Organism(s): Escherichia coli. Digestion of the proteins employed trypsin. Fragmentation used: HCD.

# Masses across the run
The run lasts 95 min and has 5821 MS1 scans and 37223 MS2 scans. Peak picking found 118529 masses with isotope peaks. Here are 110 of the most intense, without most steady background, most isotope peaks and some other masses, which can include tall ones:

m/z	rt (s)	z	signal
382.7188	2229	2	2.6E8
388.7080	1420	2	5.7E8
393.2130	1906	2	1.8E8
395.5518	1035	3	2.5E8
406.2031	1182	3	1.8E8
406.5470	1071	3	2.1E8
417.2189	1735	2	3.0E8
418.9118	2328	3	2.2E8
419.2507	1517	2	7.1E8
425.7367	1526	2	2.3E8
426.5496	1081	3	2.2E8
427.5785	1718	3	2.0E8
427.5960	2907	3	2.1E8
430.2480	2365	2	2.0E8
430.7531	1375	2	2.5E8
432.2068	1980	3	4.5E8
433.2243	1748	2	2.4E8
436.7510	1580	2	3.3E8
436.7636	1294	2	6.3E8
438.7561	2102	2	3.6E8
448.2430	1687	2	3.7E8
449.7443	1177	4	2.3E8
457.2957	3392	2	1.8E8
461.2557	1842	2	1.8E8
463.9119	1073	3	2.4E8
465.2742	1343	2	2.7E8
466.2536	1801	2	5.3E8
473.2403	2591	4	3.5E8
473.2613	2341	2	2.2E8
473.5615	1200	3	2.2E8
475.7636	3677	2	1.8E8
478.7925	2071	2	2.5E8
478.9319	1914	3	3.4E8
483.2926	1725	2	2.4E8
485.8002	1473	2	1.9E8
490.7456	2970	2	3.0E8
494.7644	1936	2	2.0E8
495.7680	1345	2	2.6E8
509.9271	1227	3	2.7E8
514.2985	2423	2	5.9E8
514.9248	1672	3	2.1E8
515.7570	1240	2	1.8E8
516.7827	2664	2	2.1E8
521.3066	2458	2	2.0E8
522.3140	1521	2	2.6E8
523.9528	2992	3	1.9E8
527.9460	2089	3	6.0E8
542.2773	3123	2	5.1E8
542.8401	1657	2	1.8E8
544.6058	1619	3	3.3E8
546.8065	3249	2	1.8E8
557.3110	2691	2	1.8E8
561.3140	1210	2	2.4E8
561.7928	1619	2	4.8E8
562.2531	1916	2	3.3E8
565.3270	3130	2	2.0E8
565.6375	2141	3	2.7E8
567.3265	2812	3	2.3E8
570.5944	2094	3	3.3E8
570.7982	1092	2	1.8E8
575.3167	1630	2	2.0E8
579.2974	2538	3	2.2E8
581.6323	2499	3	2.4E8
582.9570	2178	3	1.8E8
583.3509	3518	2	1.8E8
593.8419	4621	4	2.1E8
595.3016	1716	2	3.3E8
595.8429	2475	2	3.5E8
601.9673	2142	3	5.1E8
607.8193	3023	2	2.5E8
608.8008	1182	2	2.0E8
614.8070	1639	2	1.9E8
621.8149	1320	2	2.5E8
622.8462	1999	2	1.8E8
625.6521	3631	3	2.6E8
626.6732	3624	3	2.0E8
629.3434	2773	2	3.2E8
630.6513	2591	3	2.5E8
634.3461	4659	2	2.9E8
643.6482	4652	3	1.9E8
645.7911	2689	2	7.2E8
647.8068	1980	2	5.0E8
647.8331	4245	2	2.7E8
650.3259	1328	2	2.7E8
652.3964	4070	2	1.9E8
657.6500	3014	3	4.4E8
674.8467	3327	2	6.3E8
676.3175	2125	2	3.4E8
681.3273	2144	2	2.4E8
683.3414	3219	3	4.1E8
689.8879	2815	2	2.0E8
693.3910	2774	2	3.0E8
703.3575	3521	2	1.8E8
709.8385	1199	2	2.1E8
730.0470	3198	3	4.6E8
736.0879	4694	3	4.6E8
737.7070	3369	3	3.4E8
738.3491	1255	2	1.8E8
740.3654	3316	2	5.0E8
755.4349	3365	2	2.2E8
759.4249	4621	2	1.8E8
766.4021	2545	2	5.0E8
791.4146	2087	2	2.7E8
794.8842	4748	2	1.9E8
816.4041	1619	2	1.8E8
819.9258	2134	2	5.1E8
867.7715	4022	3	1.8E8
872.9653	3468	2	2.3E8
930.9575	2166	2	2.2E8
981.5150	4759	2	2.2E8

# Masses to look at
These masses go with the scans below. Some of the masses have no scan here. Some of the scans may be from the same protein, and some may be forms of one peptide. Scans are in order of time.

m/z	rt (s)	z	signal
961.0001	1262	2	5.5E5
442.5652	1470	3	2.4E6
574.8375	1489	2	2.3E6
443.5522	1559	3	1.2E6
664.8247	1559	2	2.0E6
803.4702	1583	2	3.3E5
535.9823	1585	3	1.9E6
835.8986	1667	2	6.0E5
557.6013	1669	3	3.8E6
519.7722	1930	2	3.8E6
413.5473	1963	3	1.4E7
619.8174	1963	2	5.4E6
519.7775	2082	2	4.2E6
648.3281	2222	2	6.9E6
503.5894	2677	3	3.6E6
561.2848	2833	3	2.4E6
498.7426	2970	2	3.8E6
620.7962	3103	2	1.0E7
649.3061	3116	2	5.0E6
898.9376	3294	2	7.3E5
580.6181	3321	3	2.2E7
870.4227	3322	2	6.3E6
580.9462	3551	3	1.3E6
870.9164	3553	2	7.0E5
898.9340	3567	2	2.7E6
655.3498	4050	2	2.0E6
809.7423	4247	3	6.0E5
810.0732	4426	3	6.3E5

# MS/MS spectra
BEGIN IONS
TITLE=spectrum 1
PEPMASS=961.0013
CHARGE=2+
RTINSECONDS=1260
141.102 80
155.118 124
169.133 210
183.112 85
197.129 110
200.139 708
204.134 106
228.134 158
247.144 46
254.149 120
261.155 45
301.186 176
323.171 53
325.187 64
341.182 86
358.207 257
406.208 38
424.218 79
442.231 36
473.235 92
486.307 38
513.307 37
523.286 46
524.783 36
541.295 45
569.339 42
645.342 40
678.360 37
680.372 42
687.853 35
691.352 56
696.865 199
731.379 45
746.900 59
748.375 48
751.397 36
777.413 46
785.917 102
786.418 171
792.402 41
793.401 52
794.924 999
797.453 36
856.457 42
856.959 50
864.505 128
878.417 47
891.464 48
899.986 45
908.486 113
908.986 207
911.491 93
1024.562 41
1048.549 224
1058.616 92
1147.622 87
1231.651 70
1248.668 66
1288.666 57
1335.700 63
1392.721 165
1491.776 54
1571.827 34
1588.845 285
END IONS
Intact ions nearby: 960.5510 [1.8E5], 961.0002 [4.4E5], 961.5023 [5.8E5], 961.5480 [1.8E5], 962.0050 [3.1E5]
Peak labels: no assignments
Sequence: no peptide assigned

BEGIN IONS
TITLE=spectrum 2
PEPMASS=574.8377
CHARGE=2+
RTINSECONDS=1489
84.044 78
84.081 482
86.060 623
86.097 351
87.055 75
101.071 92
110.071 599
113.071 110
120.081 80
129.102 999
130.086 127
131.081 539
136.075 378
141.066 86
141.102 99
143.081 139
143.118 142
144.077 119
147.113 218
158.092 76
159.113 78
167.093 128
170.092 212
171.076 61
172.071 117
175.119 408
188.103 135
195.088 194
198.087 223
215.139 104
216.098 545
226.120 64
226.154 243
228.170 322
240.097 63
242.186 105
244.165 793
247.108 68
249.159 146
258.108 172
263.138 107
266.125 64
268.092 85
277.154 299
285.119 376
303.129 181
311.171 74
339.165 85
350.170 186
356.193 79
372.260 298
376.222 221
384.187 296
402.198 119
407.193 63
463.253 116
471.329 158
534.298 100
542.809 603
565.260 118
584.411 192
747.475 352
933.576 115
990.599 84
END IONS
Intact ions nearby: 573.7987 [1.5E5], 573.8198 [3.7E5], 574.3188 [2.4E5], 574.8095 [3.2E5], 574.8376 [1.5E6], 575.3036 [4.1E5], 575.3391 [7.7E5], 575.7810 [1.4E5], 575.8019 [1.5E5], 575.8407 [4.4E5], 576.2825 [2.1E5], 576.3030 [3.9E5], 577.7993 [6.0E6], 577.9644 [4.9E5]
Peak labels: y1 +K = 147.113 | y2 +P = 244.165 | y3 +K = 372.260 | y4 +V = 471.329 | y5 +I = 584.411 | y6 +Y = 747.475 | y8 +SV = 933.576 | y9 +G = 990.599 | b2 +(cam)-TG = 216.098 | b3 +S = 303.129 | b4 +V = 402.198 | b5 +Y = 565.260 | y1-H2O = 129.102 | y1-NH3 = 130.086 | y2-H2O = 226.154 | b2-H2O = 198.087 | b3-H2O = 285.119 | b4-H2O = 384.187 | a1 = 131.081 | a2 = 188.103 | VK internal = 228.170 | YI-CO internal = 249.159 | VY internal = 263.138 | YI internal = 277.154 | SVY internal = 350.170 | VYI internal = 376.222 | GSVY internal = 407.193 | SVYI internal = 463.253 | immonium K-NH3 = 84.081 | immonium L/I = 86.097 | immonium Y = 136.075
Sequence: (cam)-TGSVYIVKPK - 85% or another sequence or form - 15%

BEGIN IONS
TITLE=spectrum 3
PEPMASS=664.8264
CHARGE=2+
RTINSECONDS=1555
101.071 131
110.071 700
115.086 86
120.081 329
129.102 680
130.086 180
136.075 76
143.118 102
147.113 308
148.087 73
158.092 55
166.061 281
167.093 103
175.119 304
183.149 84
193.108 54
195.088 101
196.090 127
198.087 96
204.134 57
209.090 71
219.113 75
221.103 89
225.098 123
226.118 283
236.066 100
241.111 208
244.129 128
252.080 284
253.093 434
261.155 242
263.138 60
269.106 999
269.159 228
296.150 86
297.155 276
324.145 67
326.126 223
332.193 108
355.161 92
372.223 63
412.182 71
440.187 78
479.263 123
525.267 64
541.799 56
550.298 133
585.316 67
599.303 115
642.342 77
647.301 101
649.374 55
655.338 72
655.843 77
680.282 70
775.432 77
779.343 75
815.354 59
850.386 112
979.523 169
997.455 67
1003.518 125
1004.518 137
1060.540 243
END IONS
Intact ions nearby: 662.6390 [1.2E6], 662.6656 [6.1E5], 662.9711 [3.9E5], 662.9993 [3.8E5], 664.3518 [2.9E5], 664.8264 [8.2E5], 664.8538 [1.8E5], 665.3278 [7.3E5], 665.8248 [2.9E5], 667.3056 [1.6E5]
Peak labels: y1 +K = 147.113 | y2 +N = 261.155 | y3 +A = 332.193 | y4 +F = 479.263 | y5 +A = 550.298 | y9 = 1003.518 | y10 +G = 1060.540 | y11^2 +H = 599.303 | b2 +MH = 269.106 | b3 +G = 326.126 | b6 +PQE = 680.282 | b7 +V = 779.343 | b8 +A = 850.386 | b9 +F = 997.455 | y1-H2O = 129.102 | y1-NH3 = 130.086 | y2-NH3 = 244.129 | a2 = 241.111 | HG-CO internal = 167.093 | HG internal = 195.088 | AF internal = 219.113 | PQ internal = 226.118 | PQE internal = 355.161 | GPQE internal = 412.182 | PQEVA internal = 525.267 | immonium Q = 101.071 | immonium H = 110.071 | immonium F = 120.081 | y9+i = 1004.518
Sequence: MHGPQEVAFANK - 99%

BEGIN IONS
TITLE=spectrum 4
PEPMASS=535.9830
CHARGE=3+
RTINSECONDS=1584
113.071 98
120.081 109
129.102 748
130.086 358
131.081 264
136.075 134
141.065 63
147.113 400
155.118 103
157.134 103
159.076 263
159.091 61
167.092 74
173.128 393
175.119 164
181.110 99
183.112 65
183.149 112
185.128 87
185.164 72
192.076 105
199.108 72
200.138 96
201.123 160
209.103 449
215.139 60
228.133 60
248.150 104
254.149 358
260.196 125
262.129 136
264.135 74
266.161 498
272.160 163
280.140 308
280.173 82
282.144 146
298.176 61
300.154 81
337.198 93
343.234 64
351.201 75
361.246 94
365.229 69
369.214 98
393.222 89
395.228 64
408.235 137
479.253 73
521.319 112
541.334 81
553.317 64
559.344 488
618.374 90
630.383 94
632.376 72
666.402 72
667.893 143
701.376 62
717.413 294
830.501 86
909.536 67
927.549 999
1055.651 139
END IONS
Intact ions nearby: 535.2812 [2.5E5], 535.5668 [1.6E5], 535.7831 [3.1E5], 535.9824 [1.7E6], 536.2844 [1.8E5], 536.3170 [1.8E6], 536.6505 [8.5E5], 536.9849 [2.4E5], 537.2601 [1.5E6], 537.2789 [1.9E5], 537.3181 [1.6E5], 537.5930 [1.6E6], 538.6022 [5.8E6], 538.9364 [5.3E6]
Peak labels: y1 +K = 147.113 | y2 +L = 260.196 | y3 +T = 361.246 | y5 +PT = 559.344 | y5^2 = 280.173 | y6 +A = 630.383 | y7 +S = 717.413 | y8 +L = 830.501 | y9 +P = 927.549 | y10 +K = 1055.651 | y12^2 +AH = 632.376 | y13^2 +A = 667.893 | b2 +AS = 159.076 | b3 +L = 272.160 | y1-H2O = 129.102 | y1-NH3 = 130.086 | y3-H2O = 343.234 | y5-H2O = 541.334 | y9-H2O = 909.536 | b2-H2O = 141.065 | b3-H2O = 254.149 | a2 = 131.081 | LA-CO internal = 157.134 | SL-CO internal = 173.128 | AH-CO internal = 181.110 | SL-H2O internal = 183.112 | LA internal = 185.128 | PT internal = 199.108 | SL internal = 201.123 | AH internal = 209.103 | TL internal = 215.139 | HK internal = 266.161 | AAH internal = 280.140 | PTT-H2O internal = 282.144 | PLS internal = 298.176 | PTT internal = 300.154 | AHK internal = 337.198 | PLSA internal = 369.214 | LAAH internal = 393.222 | AAHK internal = 408.235
Sequence: ASLAAHKPLSAPTTLK - 99%

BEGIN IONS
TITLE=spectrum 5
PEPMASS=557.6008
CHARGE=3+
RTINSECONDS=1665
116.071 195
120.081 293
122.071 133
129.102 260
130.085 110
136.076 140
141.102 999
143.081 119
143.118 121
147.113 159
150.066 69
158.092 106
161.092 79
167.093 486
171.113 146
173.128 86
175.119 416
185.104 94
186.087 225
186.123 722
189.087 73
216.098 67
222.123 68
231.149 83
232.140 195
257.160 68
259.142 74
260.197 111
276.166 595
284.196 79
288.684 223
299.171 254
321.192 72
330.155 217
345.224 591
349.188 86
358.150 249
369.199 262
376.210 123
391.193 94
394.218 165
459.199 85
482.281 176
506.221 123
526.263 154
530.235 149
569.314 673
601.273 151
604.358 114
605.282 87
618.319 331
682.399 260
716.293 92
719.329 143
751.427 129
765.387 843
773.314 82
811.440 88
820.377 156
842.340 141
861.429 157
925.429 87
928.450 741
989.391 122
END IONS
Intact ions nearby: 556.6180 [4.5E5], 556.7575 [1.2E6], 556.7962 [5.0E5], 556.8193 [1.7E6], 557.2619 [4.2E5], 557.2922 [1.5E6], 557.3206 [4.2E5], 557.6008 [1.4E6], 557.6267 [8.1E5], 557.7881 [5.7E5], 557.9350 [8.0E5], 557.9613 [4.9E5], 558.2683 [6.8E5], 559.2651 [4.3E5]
Peak labels: y1 +R = 175.119 | y2 +G = 232.140 | y3 +H = 369.199 | y3^2 = 185.104 | y4 +L = 482.281 | y5 +S = 569.314 | y6 +I = 682.399 | y7 +E = 811.440 | b2 +H(cam)Y = 358.150 | b3 +T = 459.199 | b4 +A = 530.235 | b5 +A = 601.273 | b6 +D = 716.293 | b7 +G = 773.314 | b9 +SE = 989.391 | y1-NH3 = 158.092 | b8-H2O = 842.340 | a1 = 167.093 | a2 = 330.155 | immonium Y = 136.076
Sequence: H(cam)YTAADGSEISLHGR - 55% or (cam)-HYTAADGSEISLHGR - 15% or another sequence or form - 30%

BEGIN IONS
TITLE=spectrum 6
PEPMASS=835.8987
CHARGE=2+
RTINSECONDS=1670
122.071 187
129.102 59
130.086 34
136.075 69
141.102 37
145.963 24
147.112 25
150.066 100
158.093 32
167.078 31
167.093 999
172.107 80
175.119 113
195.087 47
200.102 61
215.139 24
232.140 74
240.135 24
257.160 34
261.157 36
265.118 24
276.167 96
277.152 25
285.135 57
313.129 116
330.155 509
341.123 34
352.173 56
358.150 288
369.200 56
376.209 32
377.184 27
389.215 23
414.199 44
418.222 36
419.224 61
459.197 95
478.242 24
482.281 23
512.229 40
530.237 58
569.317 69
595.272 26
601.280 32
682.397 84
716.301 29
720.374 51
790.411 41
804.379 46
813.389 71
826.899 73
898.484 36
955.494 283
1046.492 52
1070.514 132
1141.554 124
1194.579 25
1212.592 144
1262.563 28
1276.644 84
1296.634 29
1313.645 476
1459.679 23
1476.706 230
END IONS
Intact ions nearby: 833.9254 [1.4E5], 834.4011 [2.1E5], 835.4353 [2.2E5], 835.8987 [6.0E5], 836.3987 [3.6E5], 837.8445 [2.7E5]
Peak labels: y1 +R = 175.119 | y2 +G = 232.140 | y3 +H = 369.200 | y4 +L = 482.281 | y5 +S = 569.317 | y6 +I = 682.397 | y8 +SE = 898.484 | y9 +G = 955.494 | y9^2 = 478.242 | y10 +D = 1070.514 | y11 +A = 1141.554 | y12 +A = 1212.592 | y13 +T = 1313.645 | y14 +Y = 1476.706 | b1 +(cam)-H = 195.087 | b2 +Y = 358.150 | b3 +T = 459.197 | b4 +A = 530.237 | b5 +A = 601.280 | b6 +D = 716.301 | y1-NH3 = 158.093 | y3-NH3 = 352.173 | y12-H2O = 1194.579 | y13-NH3 = 1296.634 | y14-NH3 = 1459.679 | b4-H2O = 512.229 | a1 = 167.093 | a2 = 330.155 | precursor-H2O^2 = 826.899 | YT internal = 265.118 | immonium Y = 136.075
Sequence: (cam)-HYTAADGSEISLHGR - 55% or H(cam)YTAADGSEISLHGR - 35%

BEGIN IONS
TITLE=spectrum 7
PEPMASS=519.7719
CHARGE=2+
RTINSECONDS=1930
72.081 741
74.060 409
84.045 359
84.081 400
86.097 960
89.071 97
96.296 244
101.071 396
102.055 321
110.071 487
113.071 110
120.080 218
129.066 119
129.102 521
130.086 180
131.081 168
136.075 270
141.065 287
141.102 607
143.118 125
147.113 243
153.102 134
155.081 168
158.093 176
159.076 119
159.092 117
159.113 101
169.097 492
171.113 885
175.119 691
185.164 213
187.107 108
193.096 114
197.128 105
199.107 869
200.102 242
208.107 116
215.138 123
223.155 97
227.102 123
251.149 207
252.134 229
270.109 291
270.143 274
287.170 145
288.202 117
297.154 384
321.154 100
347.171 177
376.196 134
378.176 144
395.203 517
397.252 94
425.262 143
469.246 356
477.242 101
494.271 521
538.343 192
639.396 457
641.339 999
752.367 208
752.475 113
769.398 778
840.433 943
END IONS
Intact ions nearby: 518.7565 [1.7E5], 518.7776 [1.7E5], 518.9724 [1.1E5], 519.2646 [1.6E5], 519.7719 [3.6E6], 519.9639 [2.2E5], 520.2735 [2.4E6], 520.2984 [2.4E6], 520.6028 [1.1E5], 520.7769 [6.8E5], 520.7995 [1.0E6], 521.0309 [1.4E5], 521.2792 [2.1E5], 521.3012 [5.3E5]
Peak labels: y1 +R = 175.119 | y3 +GY = 395.203 | y4 +V = 494.271 | y5 +F = 641.339 | y6 +Q = 769.398 | y7 +A = 840.433 | y8^2 +P = 469.246 | b2 +TP = 199.107 | b3 +A = 270.143 | y1-NH3 = 158.093 | y2-NH3 = 321.154 | y3-NH3 = 378.176 | y4-NH3 = 477.242 | y6-NH3 = 752.367 | b3-H2O = 252.134 | a1 = 74.060 | a2 = 171.113 | PA-CO internal = 141.102 | PA internal = 169.097 | AQ internal = 200.102 | PAQ internal = 297.154 | AQF internal = 347.171 | immonium V = 72.081 | immonium Q-NH3 = 84.045 | immonium Q = 101.071 | immonium F = 120.080 | immonium Y = 136.075
Sequence: TPAQFVGYR - 99%

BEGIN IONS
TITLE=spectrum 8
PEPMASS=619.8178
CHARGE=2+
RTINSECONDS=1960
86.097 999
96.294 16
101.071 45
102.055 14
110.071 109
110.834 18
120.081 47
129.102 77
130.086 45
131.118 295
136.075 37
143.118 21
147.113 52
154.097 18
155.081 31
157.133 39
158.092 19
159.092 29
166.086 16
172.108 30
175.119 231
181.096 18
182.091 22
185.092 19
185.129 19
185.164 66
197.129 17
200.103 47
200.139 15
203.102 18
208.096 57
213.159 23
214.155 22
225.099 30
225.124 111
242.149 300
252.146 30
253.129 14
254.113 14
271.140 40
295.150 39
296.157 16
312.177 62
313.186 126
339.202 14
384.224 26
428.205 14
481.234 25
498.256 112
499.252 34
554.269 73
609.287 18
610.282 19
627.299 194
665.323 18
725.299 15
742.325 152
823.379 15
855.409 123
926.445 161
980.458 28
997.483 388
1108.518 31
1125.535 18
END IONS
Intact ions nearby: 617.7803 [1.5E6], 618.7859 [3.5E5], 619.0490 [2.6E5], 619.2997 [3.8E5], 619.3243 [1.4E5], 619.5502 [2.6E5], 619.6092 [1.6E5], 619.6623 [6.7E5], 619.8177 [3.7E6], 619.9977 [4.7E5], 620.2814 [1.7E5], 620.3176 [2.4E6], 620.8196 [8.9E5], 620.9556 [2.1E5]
Peak labels: y1 +R = 175.119 | y2 +H = 312.177 | y3 +W = 498.256 | y4 +E = 627.299 | y5 +D = 742.325 | y6 +L = 855.409 | y6^2 = 428.205 | y7 +A = 926.445 | y8 +A = 997.483 | y9 +Q = 1125.535 | b2 +IQ = 242.149 | b3 +A = 313.186 | b4 +A = 384.224 | y1-NH3 = 158.092 | y2-NH3 = 295.150 | y3-NH3 = 481.234 | y4-H2O = 609.287 | y5-NH3 = 725.299 | y8-NH3 = 980.458 | y9-NH3 = 1108.518 | y9-H2O^2 = 554.269 | b2-NH3 = 225.124 | b3-NH3 = 296.157 | a2 = 214.155 | AL-CO internal = 157.133 | QA-CO internal = 172.108 | AL internal = 185.129 | QA internal = 200.103 | QAA internal = 271.140 | immonium L/I = 86.097 | immonium Q = 101.071 | immonium E = 102.055 | immonium H = 110.071 | immonium W = 159.092
Sequence: IQAALDEWHR - 99%

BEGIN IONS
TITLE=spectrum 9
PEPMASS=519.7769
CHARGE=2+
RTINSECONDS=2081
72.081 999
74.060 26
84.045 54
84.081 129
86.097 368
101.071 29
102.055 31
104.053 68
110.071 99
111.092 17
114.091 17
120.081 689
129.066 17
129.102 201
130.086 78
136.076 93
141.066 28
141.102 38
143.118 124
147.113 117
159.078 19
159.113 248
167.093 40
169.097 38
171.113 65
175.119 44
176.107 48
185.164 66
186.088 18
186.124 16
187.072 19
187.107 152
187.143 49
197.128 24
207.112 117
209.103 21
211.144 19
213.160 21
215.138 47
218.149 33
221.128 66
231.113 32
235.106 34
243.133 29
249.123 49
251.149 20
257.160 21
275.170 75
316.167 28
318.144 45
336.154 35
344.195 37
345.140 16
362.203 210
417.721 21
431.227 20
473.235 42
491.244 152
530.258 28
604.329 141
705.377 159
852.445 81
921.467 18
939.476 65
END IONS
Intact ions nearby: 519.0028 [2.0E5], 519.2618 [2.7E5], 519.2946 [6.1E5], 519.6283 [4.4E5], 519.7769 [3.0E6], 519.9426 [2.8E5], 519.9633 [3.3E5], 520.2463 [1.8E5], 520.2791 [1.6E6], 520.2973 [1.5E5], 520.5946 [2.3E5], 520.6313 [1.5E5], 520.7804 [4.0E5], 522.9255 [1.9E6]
Peak labels: y1 +K = 147.113 | y2 +A = 218.149 | y3 +G = 275.170 | y4 +S = 362.203 | y5 +E = 491.244 | y6 +I = 604.329 | y7 +T = 705.377 | y8 +F = 852.445 | y9 +S = 939.476 | b2 +VS = 187.107 | y1-H2O = 129.102 | y1-NH3 = 130.086 | y3-H2O = 257.160 | y4-H2O = 344.195 | y5-H2O = 473.235 | y8-H2O^2 = 417.721 | y9-H2O = 921.467 | b2-H2O = 169.097 | b3-H2O = 316.167 | a2 = 159.113 | GA-CO internal = 101.071 | GA internal = 129.066 | TI-CO internal = 187.143 | TI-H2O internal = 197.128 | SF-CO internal = 207.112 | TI internal = 215.138 | FT-CO internal = 221.128 | FT-H2O internal = 231.113 | SF internal = 235.106 | IE internal = 243.133 | FT internal = 249.123 | SFT-H2O internal = 318.144 | SFT internal = 336.154 | ESGA internal = 345.140 | immonium V = 72.081 | immonium T = 74.060 | immonium E-H2O = 84.045 | immonium K-NH3 = 84.081 | immonium L/I = 86.097 | immonium E = 102.055 | immonium F = 120.081
Sequence: VSFTIESGAK - 99%

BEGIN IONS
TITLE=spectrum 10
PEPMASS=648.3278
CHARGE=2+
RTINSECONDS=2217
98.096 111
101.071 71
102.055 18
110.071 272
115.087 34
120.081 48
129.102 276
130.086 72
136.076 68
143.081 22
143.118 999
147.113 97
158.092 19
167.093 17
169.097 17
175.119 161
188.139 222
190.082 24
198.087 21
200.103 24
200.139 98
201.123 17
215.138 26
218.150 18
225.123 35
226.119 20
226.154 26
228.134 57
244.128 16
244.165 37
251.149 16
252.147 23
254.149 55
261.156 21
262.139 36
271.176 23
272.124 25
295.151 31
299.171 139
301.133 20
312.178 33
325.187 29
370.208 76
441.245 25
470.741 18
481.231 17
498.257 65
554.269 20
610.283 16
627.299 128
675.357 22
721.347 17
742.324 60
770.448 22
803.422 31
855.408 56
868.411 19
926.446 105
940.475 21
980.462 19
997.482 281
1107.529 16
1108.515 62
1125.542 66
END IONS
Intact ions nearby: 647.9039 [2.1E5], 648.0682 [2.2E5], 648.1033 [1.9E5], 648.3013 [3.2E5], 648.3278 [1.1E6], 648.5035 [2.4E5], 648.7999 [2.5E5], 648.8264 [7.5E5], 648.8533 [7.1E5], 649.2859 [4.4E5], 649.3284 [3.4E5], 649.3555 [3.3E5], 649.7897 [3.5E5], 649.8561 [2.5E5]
Against scan 8, this peptide measures about 57.02 Da heavier. Recurring here: that scan's y2, y3, y4, y5, y6, y7, y8 and y9. Moved by the same mass: that scan's b2 to 299.171, b3 to 370.208, b4 to 441.245.
Peak labels: y1 +R = 175.119 | y2 +H = 312.178 | y3 +W = 498.257 | y4 +E = 627.299 | y5 +D = 742.324 | y6 +L = 855.408 | y7 +A = 926.446 | y8 +A = 997.482 | y9 +Q = 1125.542 | b2 +(cam)-IQ = 299.171 | b3 +A = 370.208 | b4 +A = 441.245 | y1-NH3 = 158.092 | y2-NH3 = 295.151 | y3-NH3 = 481.231 | y8-NH3 = 980.462 | y9-H2O = 1107.529 | y9-NH3 = 1108.515 | y9-H2O^2 = 554.269 | a1 = 143.118 | a2 = 271.176 | AA-CO internal = 115.087 | AA internal = 143.081 | QA internal = 200.103 | immonium Q = 101.071 | immonium E = 102.055 | immonium H = 110.071
Sequence: (cam)-IQAALDEWHR - 85% or another sequence or form - 15%

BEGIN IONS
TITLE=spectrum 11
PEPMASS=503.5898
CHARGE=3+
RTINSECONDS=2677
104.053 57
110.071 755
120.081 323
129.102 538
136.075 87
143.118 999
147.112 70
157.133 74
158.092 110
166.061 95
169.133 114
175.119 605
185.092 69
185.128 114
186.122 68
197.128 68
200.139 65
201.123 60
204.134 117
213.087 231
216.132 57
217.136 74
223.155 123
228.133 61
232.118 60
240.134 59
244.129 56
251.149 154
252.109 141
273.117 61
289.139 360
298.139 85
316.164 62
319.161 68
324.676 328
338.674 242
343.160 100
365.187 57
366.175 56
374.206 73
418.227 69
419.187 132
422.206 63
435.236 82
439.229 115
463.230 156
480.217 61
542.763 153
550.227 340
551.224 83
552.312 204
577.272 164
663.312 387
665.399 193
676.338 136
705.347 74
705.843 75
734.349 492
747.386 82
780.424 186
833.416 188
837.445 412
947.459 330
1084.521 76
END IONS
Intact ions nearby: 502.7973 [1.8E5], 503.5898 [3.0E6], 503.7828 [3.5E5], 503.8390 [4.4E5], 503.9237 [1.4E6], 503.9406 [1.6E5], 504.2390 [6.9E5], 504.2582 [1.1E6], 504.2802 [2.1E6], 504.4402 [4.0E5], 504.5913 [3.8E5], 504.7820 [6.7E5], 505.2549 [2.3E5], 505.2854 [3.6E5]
Peak labels: y1 +R = 175.119 | y3 +ED = 419.187 | y4 +M = 550.227 | y5 +L = 663.312 | y6 +A = 734.349 | y7 +V = 833.416 | y8 +N = 947.459 | y9 +H = 1084.521 | y9^2 = 542.763 | y12^2 +PDI = 705.347 | b2 +VP = 197.128 | b6 = 676.338 | b6^2 = 338.674 | y1-NH3 = 158.092 | y2-NH3 = 273.117 | a2 = 169.133 | DIH internal = 366.175 | PDIH internal = 463.230 | DIHN internal = 480.217 | PDIHN internal = 577.272 | immonium M = 104.053 | immonium H = 110.071 | y12^2+i = 705.843
Sequence: VPDIHNVALMEDR - 99%

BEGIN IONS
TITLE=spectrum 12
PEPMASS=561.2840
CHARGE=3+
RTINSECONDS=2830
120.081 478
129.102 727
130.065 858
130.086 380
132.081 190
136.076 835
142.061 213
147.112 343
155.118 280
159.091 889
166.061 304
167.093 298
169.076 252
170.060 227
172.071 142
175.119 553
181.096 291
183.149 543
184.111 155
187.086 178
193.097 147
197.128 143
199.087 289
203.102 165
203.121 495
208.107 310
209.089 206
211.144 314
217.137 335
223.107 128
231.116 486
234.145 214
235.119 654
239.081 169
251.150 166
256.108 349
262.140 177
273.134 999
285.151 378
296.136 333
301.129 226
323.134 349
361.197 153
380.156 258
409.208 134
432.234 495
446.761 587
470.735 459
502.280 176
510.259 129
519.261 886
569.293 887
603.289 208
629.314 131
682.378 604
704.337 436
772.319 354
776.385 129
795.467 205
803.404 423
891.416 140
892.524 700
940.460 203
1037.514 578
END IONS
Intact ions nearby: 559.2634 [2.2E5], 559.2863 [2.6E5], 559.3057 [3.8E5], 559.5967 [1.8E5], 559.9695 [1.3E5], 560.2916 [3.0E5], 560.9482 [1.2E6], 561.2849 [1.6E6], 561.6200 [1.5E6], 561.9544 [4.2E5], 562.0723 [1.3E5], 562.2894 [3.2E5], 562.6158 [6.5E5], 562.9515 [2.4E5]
Peak labels: y1 +R = 175.119 | y2 +W = 361.197 | y3 +A = 432.234 | y4 +H = 569.293 | y4^2 = 285.151 | y5 +L = 682.378 | y6 +L = 795.467 | y7 +P = 892.524 | y7^2 = 446.761 | y8-H2O^2 = 502.280 | b2-H2O = 208.107 | b3-NH3 = 323.134 | b4-NH3 = 380.156 | b7-H2O = 772.319 | immonium Y = 136.076 | immonium W = 159.091
Sequence: QPNGYTEPLLHAWR - 99%

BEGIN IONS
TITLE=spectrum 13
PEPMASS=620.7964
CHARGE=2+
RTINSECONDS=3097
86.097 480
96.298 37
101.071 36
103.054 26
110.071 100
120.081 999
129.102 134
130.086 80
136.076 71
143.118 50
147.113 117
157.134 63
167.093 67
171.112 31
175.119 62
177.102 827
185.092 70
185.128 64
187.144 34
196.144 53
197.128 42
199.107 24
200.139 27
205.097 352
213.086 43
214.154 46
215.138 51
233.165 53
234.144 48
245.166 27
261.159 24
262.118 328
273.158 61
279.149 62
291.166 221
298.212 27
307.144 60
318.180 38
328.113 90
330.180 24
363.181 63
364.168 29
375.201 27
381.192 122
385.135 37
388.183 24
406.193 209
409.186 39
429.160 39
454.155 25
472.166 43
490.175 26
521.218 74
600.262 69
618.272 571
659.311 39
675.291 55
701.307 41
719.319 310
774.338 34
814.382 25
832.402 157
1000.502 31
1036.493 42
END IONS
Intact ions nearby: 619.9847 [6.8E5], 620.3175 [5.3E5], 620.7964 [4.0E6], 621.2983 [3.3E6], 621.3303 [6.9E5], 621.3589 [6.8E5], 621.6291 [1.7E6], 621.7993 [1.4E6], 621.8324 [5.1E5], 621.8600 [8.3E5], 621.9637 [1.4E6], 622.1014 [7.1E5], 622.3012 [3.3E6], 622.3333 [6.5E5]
Peak labels: y1 +K = 147.113 | y2 +S = 234.144 | y3 +G = 291.166 | y4 +D = 406.193 | y5 +D = 521.218 | y6 +P = 618.272 | y7 +T = 719.319 | y8 +I = 832.402 | y10 +GF = 1036.493 | b2 +GF = 205.097 | b3 +G = 262.118 | b4 +F = 409.186 | y1-H2O = 129.102 | y1-NH3 = 130.086 | y3-H2O = 273.158 | y4-H2O = 388.183 | y6-H2O = 600.262 | y7-H2O = 701.307 | a2 = 177.102 | a4 = 381.192 | TP-CO internal = 171.112 | PD-CO internal = 185.092 | IT-CO internal = 187.144 | IT-H2O internal = 197.128 | TP internal = 199.107 | PD internal = 213.086 | IT internal = 215.138 | FI-CO internal = 233.165 | FI internal = 261.159 | GFI internal = 318.180 | PDD internal = 328.113 | PDDG internal = 385.135 | TPDD internal = 429.160 | PDDGS internal = 472.166 | immonium L/I = 86.097 | immonium F = 120.081
Sequence: GFGFITPDDGSK - 99%

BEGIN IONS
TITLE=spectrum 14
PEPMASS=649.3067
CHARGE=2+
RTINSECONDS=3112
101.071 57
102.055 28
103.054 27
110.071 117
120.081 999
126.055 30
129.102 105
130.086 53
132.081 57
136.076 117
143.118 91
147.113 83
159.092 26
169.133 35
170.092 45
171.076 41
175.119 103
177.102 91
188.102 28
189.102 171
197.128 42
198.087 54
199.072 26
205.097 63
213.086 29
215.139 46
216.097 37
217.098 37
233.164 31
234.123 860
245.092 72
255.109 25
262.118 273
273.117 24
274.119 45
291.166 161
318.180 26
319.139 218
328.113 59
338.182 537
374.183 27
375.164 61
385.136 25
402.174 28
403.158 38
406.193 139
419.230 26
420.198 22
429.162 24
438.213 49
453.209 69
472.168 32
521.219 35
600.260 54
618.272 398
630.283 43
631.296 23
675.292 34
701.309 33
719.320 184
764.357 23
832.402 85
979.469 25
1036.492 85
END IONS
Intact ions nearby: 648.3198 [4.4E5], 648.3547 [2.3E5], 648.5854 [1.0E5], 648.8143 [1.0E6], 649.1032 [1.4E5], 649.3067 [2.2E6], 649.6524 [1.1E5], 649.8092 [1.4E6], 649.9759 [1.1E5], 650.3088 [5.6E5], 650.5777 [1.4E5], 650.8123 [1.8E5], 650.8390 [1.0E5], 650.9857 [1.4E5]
Compared with scan 13, this peptide measures about 57.02 Da heavier. Recurring here: scan 13's y1, y3, y4, y5, y6, y7, y8 and y10. Shifted by that mass: that scan's b2 to 262.118, b3 to 319.139.
Peak labels: y1 +K = 147.113 | y3 +GS = 291.166 | y4 +D = 406.193 | y5 +D = 521.219 | y6 +P = 618.272 | y7 +T = 719.320 | y8 +I = 832.402 | y9 +F = 979.469 | y10 +G = 1036.492 | b2 +(cam)-GF = 262.118 | b3 +G = 319.139 | y1-H2O = 129.102 | y1-NH3 = 130.086 | y6-H2O = 600.260 | y7-H2O = 701.309 | a2 = 234.123 | FG-CO internal = 177.102 | IT-H2O internal = 197.128 | FG internal = 205.097 | PD internal = 213.086 | IT internal = 215.139 | GFI internal = 318.180 | PDD internal = 328.113 | PDDG internal = 385.136 | GFIT internal = 419.230 | TPDD internal = 429.162 | PDDGS internal = 472.168 | immonium F = 120.081
Sequence: (cam)-GFGFITPDDGSK - 70% or another sequence or form - 30%

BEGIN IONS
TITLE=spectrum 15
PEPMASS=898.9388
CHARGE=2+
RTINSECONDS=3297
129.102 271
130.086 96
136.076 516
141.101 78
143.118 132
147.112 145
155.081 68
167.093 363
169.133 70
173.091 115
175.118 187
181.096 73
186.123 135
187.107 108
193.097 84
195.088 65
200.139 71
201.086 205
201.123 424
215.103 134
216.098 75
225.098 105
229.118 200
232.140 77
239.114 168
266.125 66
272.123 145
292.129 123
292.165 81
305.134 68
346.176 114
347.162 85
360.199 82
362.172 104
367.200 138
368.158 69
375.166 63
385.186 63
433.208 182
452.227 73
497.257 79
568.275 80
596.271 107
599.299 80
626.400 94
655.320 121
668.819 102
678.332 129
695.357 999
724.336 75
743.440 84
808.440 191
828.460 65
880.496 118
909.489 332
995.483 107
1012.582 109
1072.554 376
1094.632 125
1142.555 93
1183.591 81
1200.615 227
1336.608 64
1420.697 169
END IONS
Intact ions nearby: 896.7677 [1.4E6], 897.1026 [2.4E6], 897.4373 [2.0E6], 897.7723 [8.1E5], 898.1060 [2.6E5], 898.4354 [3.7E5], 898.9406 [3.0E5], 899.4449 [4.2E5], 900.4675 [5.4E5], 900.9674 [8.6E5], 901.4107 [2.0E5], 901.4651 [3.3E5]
Peak labels: y1 +K = 147.112 | y3 +GY = 367.200 | y5 +ND = 596.271 | y6 +Q = 724.336 | y9 +SAI = 995.483 | y10 +F = 1142.555 | y11 +H(cam) = 1336.608 | y11^2 = 668.819 | b2 +DV = 215.103 | b3 +F = 362.172 | b5 +VH(cam) = 655.320 | y1-H2O = 129.102 | y1-NH3 = 130.086 | y2-H2O = 292.165 | b10-H2O = 1183.591 | a2 = 187.107 | immonium Y = 136.076
Sequence: DVFVH(cam)FSAIQNDGYK - 90%

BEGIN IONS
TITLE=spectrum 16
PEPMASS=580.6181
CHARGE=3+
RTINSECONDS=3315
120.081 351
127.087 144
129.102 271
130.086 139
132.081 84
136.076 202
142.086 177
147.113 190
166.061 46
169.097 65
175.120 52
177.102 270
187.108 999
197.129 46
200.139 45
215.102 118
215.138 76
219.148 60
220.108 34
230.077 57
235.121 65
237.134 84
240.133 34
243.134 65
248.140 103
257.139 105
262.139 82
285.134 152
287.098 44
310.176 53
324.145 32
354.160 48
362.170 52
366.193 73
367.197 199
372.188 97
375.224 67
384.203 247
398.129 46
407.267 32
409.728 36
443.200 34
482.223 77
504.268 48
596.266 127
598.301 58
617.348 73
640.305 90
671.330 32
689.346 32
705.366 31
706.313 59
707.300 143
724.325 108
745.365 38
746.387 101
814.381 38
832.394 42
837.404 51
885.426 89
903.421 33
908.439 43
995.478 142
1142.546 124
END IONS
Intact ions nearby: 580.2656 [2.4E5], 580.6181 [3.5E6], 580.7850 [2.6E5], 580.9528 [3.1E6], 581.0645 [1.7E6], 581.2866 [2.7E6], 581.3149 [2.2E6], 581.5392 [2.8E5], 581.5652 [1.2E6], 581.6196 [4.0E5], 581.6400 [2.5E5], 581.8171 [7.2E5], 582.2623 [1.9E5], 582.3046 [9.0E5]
Against scan 15, the neutral mass is about 57.03 Da lighter. Recurring here: scan 15's b2, b3, y1, y3, y5, y6, y9 and y10. Shifted by that mass, divided by the ion's charge: scan 15's b5 to 598.301, y11^2 to 640.305.
Peak labels: y1 +K = 147.113 | y2 +Y = 310.176 | y3 +G = 367.197 | y4 +D = 482.223 | y5 +N = 596.266 | y6 +Q = 724.325 | y7 +I = 837.404 | y8 +A = 908.439 | y9 +S = 995.478 | y10 +F = 1142.546 | y11^2 +H = 640.305 | b2 +DV = 215.102 | b3 +F = 362.170 | b5 +VH = 598.301 | b6 +F = 745.365 | b7 +S = 832.394 | y1-H2O = 129.102 | y1-NH3 = 130.086 | y6-H2O = 706.313 | y6-NH3 = 707.300 | b7-H2O = 814.381 | b8-H2O = 885.426 | a2 = 187.108 | ND internal = 230.077 | VH internal = 237.134 | HF-CO internal = 257.139 | HF internal = 285.134 | NDG internal = 287.098 | FVH internal = 384.203 | HFSA internal = 443.200 | immonium F = 120.081 | immonium Y = 136.076
Sequence: DVFVHFSAIQNDGYK - 99%

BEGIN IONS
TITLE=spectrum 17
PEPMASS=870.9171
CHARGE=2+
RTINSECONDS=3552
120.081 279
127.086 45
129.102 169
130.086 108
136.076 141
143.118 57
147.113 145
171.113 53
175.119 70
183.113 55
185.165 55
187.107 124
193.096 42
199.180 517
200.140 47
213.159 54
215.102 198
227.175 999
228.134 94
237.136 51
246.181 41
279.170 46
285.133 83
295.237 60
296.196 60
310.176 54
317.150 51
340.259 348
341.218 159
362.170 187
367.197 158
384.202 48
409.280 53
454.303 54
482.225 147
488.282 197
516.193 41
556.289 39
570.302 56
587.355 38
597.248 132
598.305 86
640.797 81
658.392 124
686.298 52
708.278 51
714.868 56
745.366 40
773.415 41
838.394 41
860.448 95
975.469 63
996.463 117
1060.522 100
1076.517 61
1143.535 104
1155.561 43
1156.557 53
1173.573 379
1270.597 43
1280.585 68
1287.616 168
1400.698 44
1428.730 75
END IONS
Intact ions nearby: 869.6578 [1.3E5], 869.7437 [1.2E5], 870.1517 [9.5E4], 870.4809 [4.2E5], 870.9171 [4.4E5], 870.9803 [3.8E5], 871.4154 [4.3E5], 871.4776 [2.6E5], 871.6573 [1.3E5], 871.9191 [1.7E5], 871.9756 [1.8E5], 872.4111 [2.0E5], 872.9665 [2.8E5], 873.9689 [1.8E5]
Relative to scan 16, this peptide measures about 0.99 Da heavier. Shared peaks include that scan's b2, b3, b6, y1, y2, y3 and y4. Moved by the same mass, divided by the ion's charge: scan 16's y5 to 597.248, y7 to 838.394, y9 to 996.463, y10 to 1143.535, y11^2 to 640.797.
Peak labels: y1 +K = 147.113 | y2 +Y = 310.176 | y3 +G = 367.197 | y4 +D = 482.225 | y5 +N(deam) = 597.248 | y7 +IQ = 838.394 | y9 +SA = 996.463 | y10 +F = 1143.535 | y11 +H = 1280.585 | y11^2 = 640.797 | b2 +DV = 215.102 | b3 +F = 362.170 | b6 +VHF = 745.366 | y1-H2O = 129.102 | y1-NH3 = 130.086 | y6-NH3 = 708.278 | a2 = 187.107 | FVH internal = 384.202 | immonium F = 120.081 | immonium Y = 136.076
Sequence: DVFVHFSAIQN(deam)DGYK - 99%

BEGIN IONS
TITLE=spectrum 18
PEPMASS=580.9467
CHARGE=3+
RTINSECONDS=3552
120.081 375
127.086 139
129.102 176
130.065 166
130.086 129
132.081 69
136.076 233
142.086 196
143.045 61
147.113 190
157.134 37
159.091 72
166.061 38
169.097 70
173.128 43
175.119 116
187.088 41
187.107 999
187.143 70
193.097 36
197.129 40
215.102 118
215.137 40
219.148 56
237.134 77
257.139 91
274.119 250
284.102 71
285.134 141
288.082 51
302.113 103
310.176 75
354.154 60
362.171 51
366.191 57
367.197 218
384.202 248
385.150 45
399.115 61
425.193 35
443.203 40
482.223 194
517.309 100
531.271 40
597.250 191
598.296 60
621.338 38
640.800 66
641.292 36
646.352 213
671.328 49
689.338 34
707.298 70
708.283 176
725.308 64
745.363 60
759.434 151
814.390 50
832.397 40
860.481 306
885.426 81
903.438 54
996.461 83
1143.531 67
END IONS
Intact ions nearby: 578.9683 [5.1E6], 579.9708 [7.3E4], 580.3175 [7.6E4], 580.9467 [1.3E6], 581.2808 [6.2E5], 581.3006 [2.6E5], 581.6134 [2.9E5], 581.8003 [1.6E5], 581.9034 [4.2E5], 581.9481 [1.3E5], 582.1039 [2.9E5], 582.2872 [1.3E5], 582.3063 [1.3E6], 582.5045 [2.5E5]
Same neutral mass as scan 17, in a different charge state and at about the same time. Shared peaks include scan 17's y1, y2, y3, y4, y5, y9, y10 and y11^2.
Peak labels: y1 +K = 147.113 | y2 +Y = 310.176 | y3 +G = 367.197 | y4 +D = 482.223 | y5 +N(deam) = 597.250 | y6 +Q = 725.308 | y9 +SAI = 996.461 | y10 +F = 1143.531 | y11^2 +H = 640.800 | b2 +DV = 215.102 | b3 +F = 362.171 | b5 +VH = 598.296 | b6 +F = 745.363 | b7 +S = 832.397 | b8 +A = 903.438 | y1-H2O = 129.102 | y1-NH3 = 130.086 | y6-H2O = 707.298 | y6-NH3 = 708.283 | y6-H2O^2 = 354.154 | b7-H2O = 814.390 | b8-H2O = 885.426 | a2 = 187.107 | VH internal = 237.134 | HF-CO internal = 257.139 | HF internal = 285.134 | N(deam)DG internal = 288.082 | FVH internal = 384.202 | HFSA internal = 443.203 | FVHF internal = 531.271 | immonium F = 120.081 | immonium Y = 136.076
Sequence: DVFVHFSAIQN(deam)DGYK - 99%

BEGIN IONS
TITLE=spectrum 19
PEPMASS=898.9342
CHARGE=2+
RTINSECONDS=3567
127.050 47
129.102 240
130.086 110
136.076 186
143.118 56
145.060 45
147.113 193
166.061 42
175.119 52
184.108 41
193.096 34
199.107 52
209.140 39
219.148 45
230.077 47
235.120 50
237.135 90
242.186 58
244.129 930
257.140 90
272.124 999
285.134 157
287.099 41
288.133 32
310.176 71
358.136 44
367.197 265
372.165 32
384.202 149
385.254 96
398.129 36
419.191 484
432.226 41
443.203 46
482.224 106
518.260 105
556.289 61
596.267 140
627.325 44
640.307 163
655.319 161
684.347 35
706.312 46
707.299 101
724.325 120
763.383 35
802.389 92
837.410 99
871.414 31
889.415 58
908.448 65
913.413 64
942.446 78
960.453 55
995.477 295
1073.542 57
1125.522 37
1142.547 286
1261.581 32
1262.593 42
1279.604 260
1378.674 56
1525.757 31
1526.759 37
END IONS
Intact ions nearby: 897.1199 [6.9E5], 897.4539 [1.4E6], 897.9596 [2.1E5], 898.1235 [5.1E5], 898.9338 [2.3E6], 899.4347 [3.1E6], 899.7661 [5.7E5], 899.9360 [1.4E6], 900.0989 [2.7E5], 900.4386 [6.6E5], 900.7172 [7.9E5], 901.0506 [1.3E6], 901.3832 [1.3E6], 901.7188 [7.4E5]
The same precursor as scan 15, but 4 min later. A modification may sit on another residue here, which would move the fragments between the two sites. The peaks in common include that scan's b5, y1, y3, y5, y6, y9 and y10.
Peak labels: y1 +K = 147.113 | y2 +Y = 310.176 | y3 +G = 367.197 | y4 +D = 482.224 | y5 +N = 596.267 | y6 +Q = 724.325 | y7 +I = 837.410 | y8 +A = 908.448 | y9 +S = 995.477 | y10 +F = 1142.547 | y11 +H = 1279.604 | y11^2 = 640.307 | y12 +V = 1378.674 | b2 +(cam)-DV = 272.124 | b3 +F = 419.191 | b4 +V = 518.260 | b5 +H = 655.319 | b6 +F = 802.389 | b7 +S = 889.415 | b8 +A = 960.453 | b9 +I = 1073.542 | y1-H2O = 129.102 | y1-NH3 = 130.086 | y6-H2O = 706.312 | y6-NH3 = 707.299 | y10-NH3 = 1125.522 | b7-H2O = 871.414 | b8-H2O = 942.446 | a1 = 145.060 | a2 = 244.129 | a5 = 627.325 | VH-CO internal = 209.140 | ND internal = 230.077 | VH internal = 237.135 | HF-CO internal = 257.140 | HF internal = 285.134 | NDG internal = 287.099 | QND internal = 358.136 | HFS internal = 372.165 | FVH internal = 384.202 | HFSA internal = 443.203 | immonium Y = 136.076
Sequence: (cam)-DVFVHFSAIQNDGYK - 70% or another sequence or form - 30%

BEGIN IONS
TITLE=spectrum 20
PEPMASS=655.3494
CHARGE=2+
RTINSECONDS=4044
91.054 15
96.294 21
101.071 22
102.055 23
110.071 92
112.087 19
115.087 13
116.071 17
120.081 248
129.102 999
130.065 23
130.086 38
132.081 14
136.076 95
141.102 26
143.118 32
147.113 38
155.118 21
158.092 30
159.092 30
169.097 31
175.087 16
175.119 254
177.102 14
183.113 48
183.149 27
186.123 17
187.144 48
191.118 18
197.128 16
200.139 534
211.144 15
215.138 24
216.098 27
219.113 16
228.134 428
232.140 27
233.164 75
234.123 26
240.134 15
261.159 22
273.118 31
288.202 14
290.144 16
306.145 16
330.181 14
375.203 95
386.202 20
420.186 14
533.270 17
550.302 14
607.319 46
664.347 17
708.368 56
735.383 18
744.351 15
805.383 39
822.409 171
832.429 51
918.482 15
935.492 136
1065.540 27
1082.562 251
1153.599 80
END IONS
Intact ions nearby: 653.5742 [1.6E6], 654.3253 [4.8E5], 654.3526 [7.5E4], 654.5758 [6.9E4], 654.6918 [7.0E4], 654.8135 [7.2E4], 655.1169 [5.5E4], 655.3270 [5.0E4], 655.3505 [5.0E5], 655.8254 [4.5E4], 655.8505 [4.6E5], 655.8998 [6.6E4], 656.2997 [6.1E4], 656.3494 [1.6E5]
Peak labels: y1 +R = 175.119 | y2 +D = 290.144 | y4 +FL = 550.302 | y5 +G = 607.319 | y6 +T = 708.368 | y7 +N = 822.409 | y8 +I = 935.492 | y9 +F = 1082.562 | y10 +A = 1153.599 | b2 +(cam)-VA = 228.134 | b3 +F = 375.203 | y1-NH3 = 158.092 | y2-NH3 = 273.118 | y3-NH3 = 386.202 | y4-NH3 = 533.270 | y7-NH3 = 805.383 | y9-NH3 = 1065.540 | a1 = 129.102 | a2 = 200.139 | AF-CO internal = 191.118 | NT internal = 216.098 | AF internal = 219.113 | FI-CO internal = 233.164 | FI internal = 261.159 | TGF internal = 306.145 | NTGF internal = 420.186 | immonium R-NH3 = 112.087 | immonium F = 120.081
Sequence: (cam)-VAFINTGFLDR - 85% or another sequence or form - 15%

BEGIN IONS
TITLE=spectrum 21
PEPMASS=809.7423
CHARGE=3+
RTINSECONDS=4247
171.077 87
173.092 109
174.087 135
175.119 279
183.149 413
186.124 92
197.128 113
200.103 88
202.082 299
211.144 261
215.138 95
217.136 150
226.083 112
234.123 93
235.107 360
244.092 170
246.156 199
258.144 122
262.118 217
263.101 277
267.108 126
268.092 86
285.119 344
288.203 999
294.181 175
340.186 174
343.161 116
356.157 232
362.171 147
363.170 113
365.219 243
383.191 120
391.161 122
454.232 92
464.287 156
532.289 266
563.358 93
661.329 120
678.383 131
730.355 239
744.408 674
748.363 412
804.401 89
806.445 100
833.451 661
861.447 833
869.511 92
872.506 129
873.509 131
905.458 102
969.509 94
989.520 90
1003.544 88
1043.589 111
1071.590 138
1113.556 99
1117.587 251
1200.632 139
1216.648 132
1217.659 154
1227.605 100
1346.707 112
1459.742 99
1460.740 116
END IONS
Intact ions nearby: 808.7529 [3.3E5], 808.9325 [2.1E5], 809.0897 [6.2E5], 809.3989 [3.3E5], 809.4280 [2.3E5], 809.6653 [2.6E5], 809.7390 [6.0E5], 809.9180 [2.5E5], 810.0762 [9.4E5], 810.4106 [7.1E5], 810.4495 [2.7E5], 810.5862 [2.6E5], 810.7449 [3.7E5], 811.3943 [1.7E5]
Peak labels: y2 +FK = 294.181 | y3 +A = 365.219 | y4 +V = 464.287 | y5 +V = 563.358 | y6 +D = 678.383 | y7 +Q = 806.445 | y8 +Y = 969.509 | y10 +GS = 1113.556 | y11 +N = 1227.605 | b4 = 532.289 | b5 +E = 661.329 | b6 +S = 748.363 | b7 +L = 861.447 | b9 +PL = 1071.590 | b10 +E = 1200.632 | b6-H2O = 730.355 | a7 = 833.451 | a9 = 1043.589 | PLE internal = 340.186 | QDV internal = 343.161 | PLEN internal = 454.232
Sequence: RFLDESLPLENGSYQDVVAFK - 99%

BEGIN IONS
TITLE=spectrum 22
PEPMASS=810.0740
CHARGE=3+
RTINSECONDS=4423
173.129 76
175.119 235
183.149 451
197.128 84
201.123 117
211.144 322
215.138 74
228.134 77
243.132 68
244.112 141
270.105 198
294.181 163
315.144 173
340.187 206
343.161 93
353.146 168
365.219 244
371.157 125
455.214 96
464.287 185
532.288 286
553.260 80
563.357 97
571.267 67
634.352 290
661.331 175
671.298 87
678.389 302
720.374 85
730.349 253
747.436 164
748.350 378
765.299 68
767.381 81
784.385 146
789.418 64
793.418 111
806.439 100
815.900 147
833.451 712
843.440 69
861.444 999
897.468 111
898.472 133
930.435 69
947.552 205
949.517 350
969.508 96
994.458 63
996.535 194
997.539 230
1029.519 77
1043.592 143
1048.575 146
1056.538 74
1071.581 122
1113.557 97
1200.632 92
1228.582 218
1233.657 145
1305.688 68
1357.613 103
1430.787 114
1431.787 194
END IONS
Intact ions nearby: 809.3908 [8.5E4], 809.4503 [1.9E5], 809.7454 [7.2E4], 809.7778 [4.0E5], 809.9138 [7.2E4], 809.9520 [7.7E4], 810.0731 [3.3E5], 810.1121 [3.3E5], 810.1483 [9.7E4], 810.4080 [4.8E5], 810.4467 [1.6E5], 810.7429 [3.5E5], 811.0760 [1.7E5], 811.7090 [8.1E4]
Compared with scan 21, this peptide measures about 1.00 Da heavier. The peaks in common include that scan's y2, y3, y4, y5, y6, y7, y8 and y10. Moved by the same mass: scan 21's y11 to 1228.582.
Peak labels: y2 +FK = 294.181 | y3 +A = 365.219 | y4 +V = 464.287 | y5 +V = 563.357 | y6 +D = 678.389 | y7 +Q = 806.439 | y8 +Y = 969.508 | y9 +S = 1056.538 | y10 +G = 1113.557 | y11 +N(deam) = 1228.582 | y12 +E = 1357.613 | y14^2 +PL = 784.385 | b4 = 532.288 | b5 +E = 661.331 | b7 +SL = 861.444 | b9 +PL = 1071.581 | b10 +E = 1200.632 | b13^2 +N(deam)GS = 730.349 | y7-NH3 = 789.418 | b7-H2O = 843.440 | a7 = 833.451 | a9 = 1043.592 | PLE internal = 340.187 | QDV internal = 343.161 | PLEN(deam) internal = 455.214
Sequence: RFLDESLPLEN(deam)GSYQDVVAFK - 99%

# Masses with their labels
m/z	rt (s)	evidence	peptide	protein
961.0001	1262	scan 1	no label	-
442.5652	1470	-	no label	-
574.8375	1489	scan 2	(cam)-TGSVYIVKPK	glcB
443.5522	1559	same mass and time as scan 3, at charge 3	MHGPQEVAFANK	glcB
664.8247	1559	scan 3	MHGPQEVAFANK	glcB
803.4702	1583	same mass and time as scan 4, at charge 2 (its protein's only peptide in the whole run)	ASLAAHKPLSAPTTLK	cheB (rests on one peptide)
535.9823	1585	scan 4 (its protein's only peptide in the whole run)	ASLAAHKPLSAPTTLK	cheB (rests on one peptide)
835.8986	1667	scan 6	(cam)-HYTAADGSEISLHGR (site uncertain)	glcB
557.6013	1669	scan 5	H(cam)YTAADGSEISLHGR (uncertain)	glcB, if the peptide is right
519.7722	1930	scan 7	TPAQFVGYR	glcB
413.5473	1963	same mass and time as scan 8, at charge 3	IQAALDEWHR	glcB
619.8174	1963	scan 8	IQAALDEWHR	glcB
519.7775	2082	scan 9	VSFTIESGAK	cspA
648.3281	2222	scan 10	(cam)-IQAALDEWHR	glcB
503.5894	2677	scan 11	VPDIHNVALMEDR	glcB
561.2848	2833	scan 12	QPNGYTEPLLHAWR	glcB
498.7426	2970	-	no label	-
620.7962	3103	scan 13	GFGFITPDDGSK	cspA (or a close relative)
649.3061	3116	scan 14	(cam)-GFGFITPDDGSK (uncertain)	cspA (or a close relative), if the peptide is right
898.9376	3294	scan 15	DVFVH(cam)FSAIQNDGYK	cspA
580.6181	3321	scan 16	DVFVHFSAIQNDGYK	cspA
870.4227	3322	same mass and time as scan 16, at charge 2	DVFVHFSAIQNDGYK	cspA
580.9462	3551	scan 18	DVFVHFSAIQN(deam)DGYK	cspA
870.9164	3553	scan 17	DVFVHFSAIQN(deam)DGYK	cspA
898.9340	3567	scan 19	(cam)-DVFVHFSAIQNDGYK (uncertain)	cspA, if the peptide is right
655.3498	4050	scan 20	(cam)-VAFINTGFLDR	glcB
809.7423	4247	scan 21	RFLDESLPLENGSYQDVVAFK	glcB
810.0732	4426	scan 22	RFLDESLPLEN(deam)GSYQDVVAFK	glcB

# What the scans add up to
- Scans 2, 3, 6, 7, 8, 10, 11, 12, 20, 21 and 22: 9 peptides of Malate synthase G (glcB, P37330). These scans cover residues 60-69, 172-192, 212-220, 318-332, 383-404, 446-456, 620-632 and 703-716 of its 723 residues. Scan 5 may belong here too.
- Scans 9, 13, 15, 16, 17 and 18: 3 peptides of Cold shock protein CspA (cspA, P0A9Y1). These scans cover residues 17-43 and 51-60 of its 70 residues. 1 of the peptides could also come from a close relative. Scans 14 and 19 may belong here too.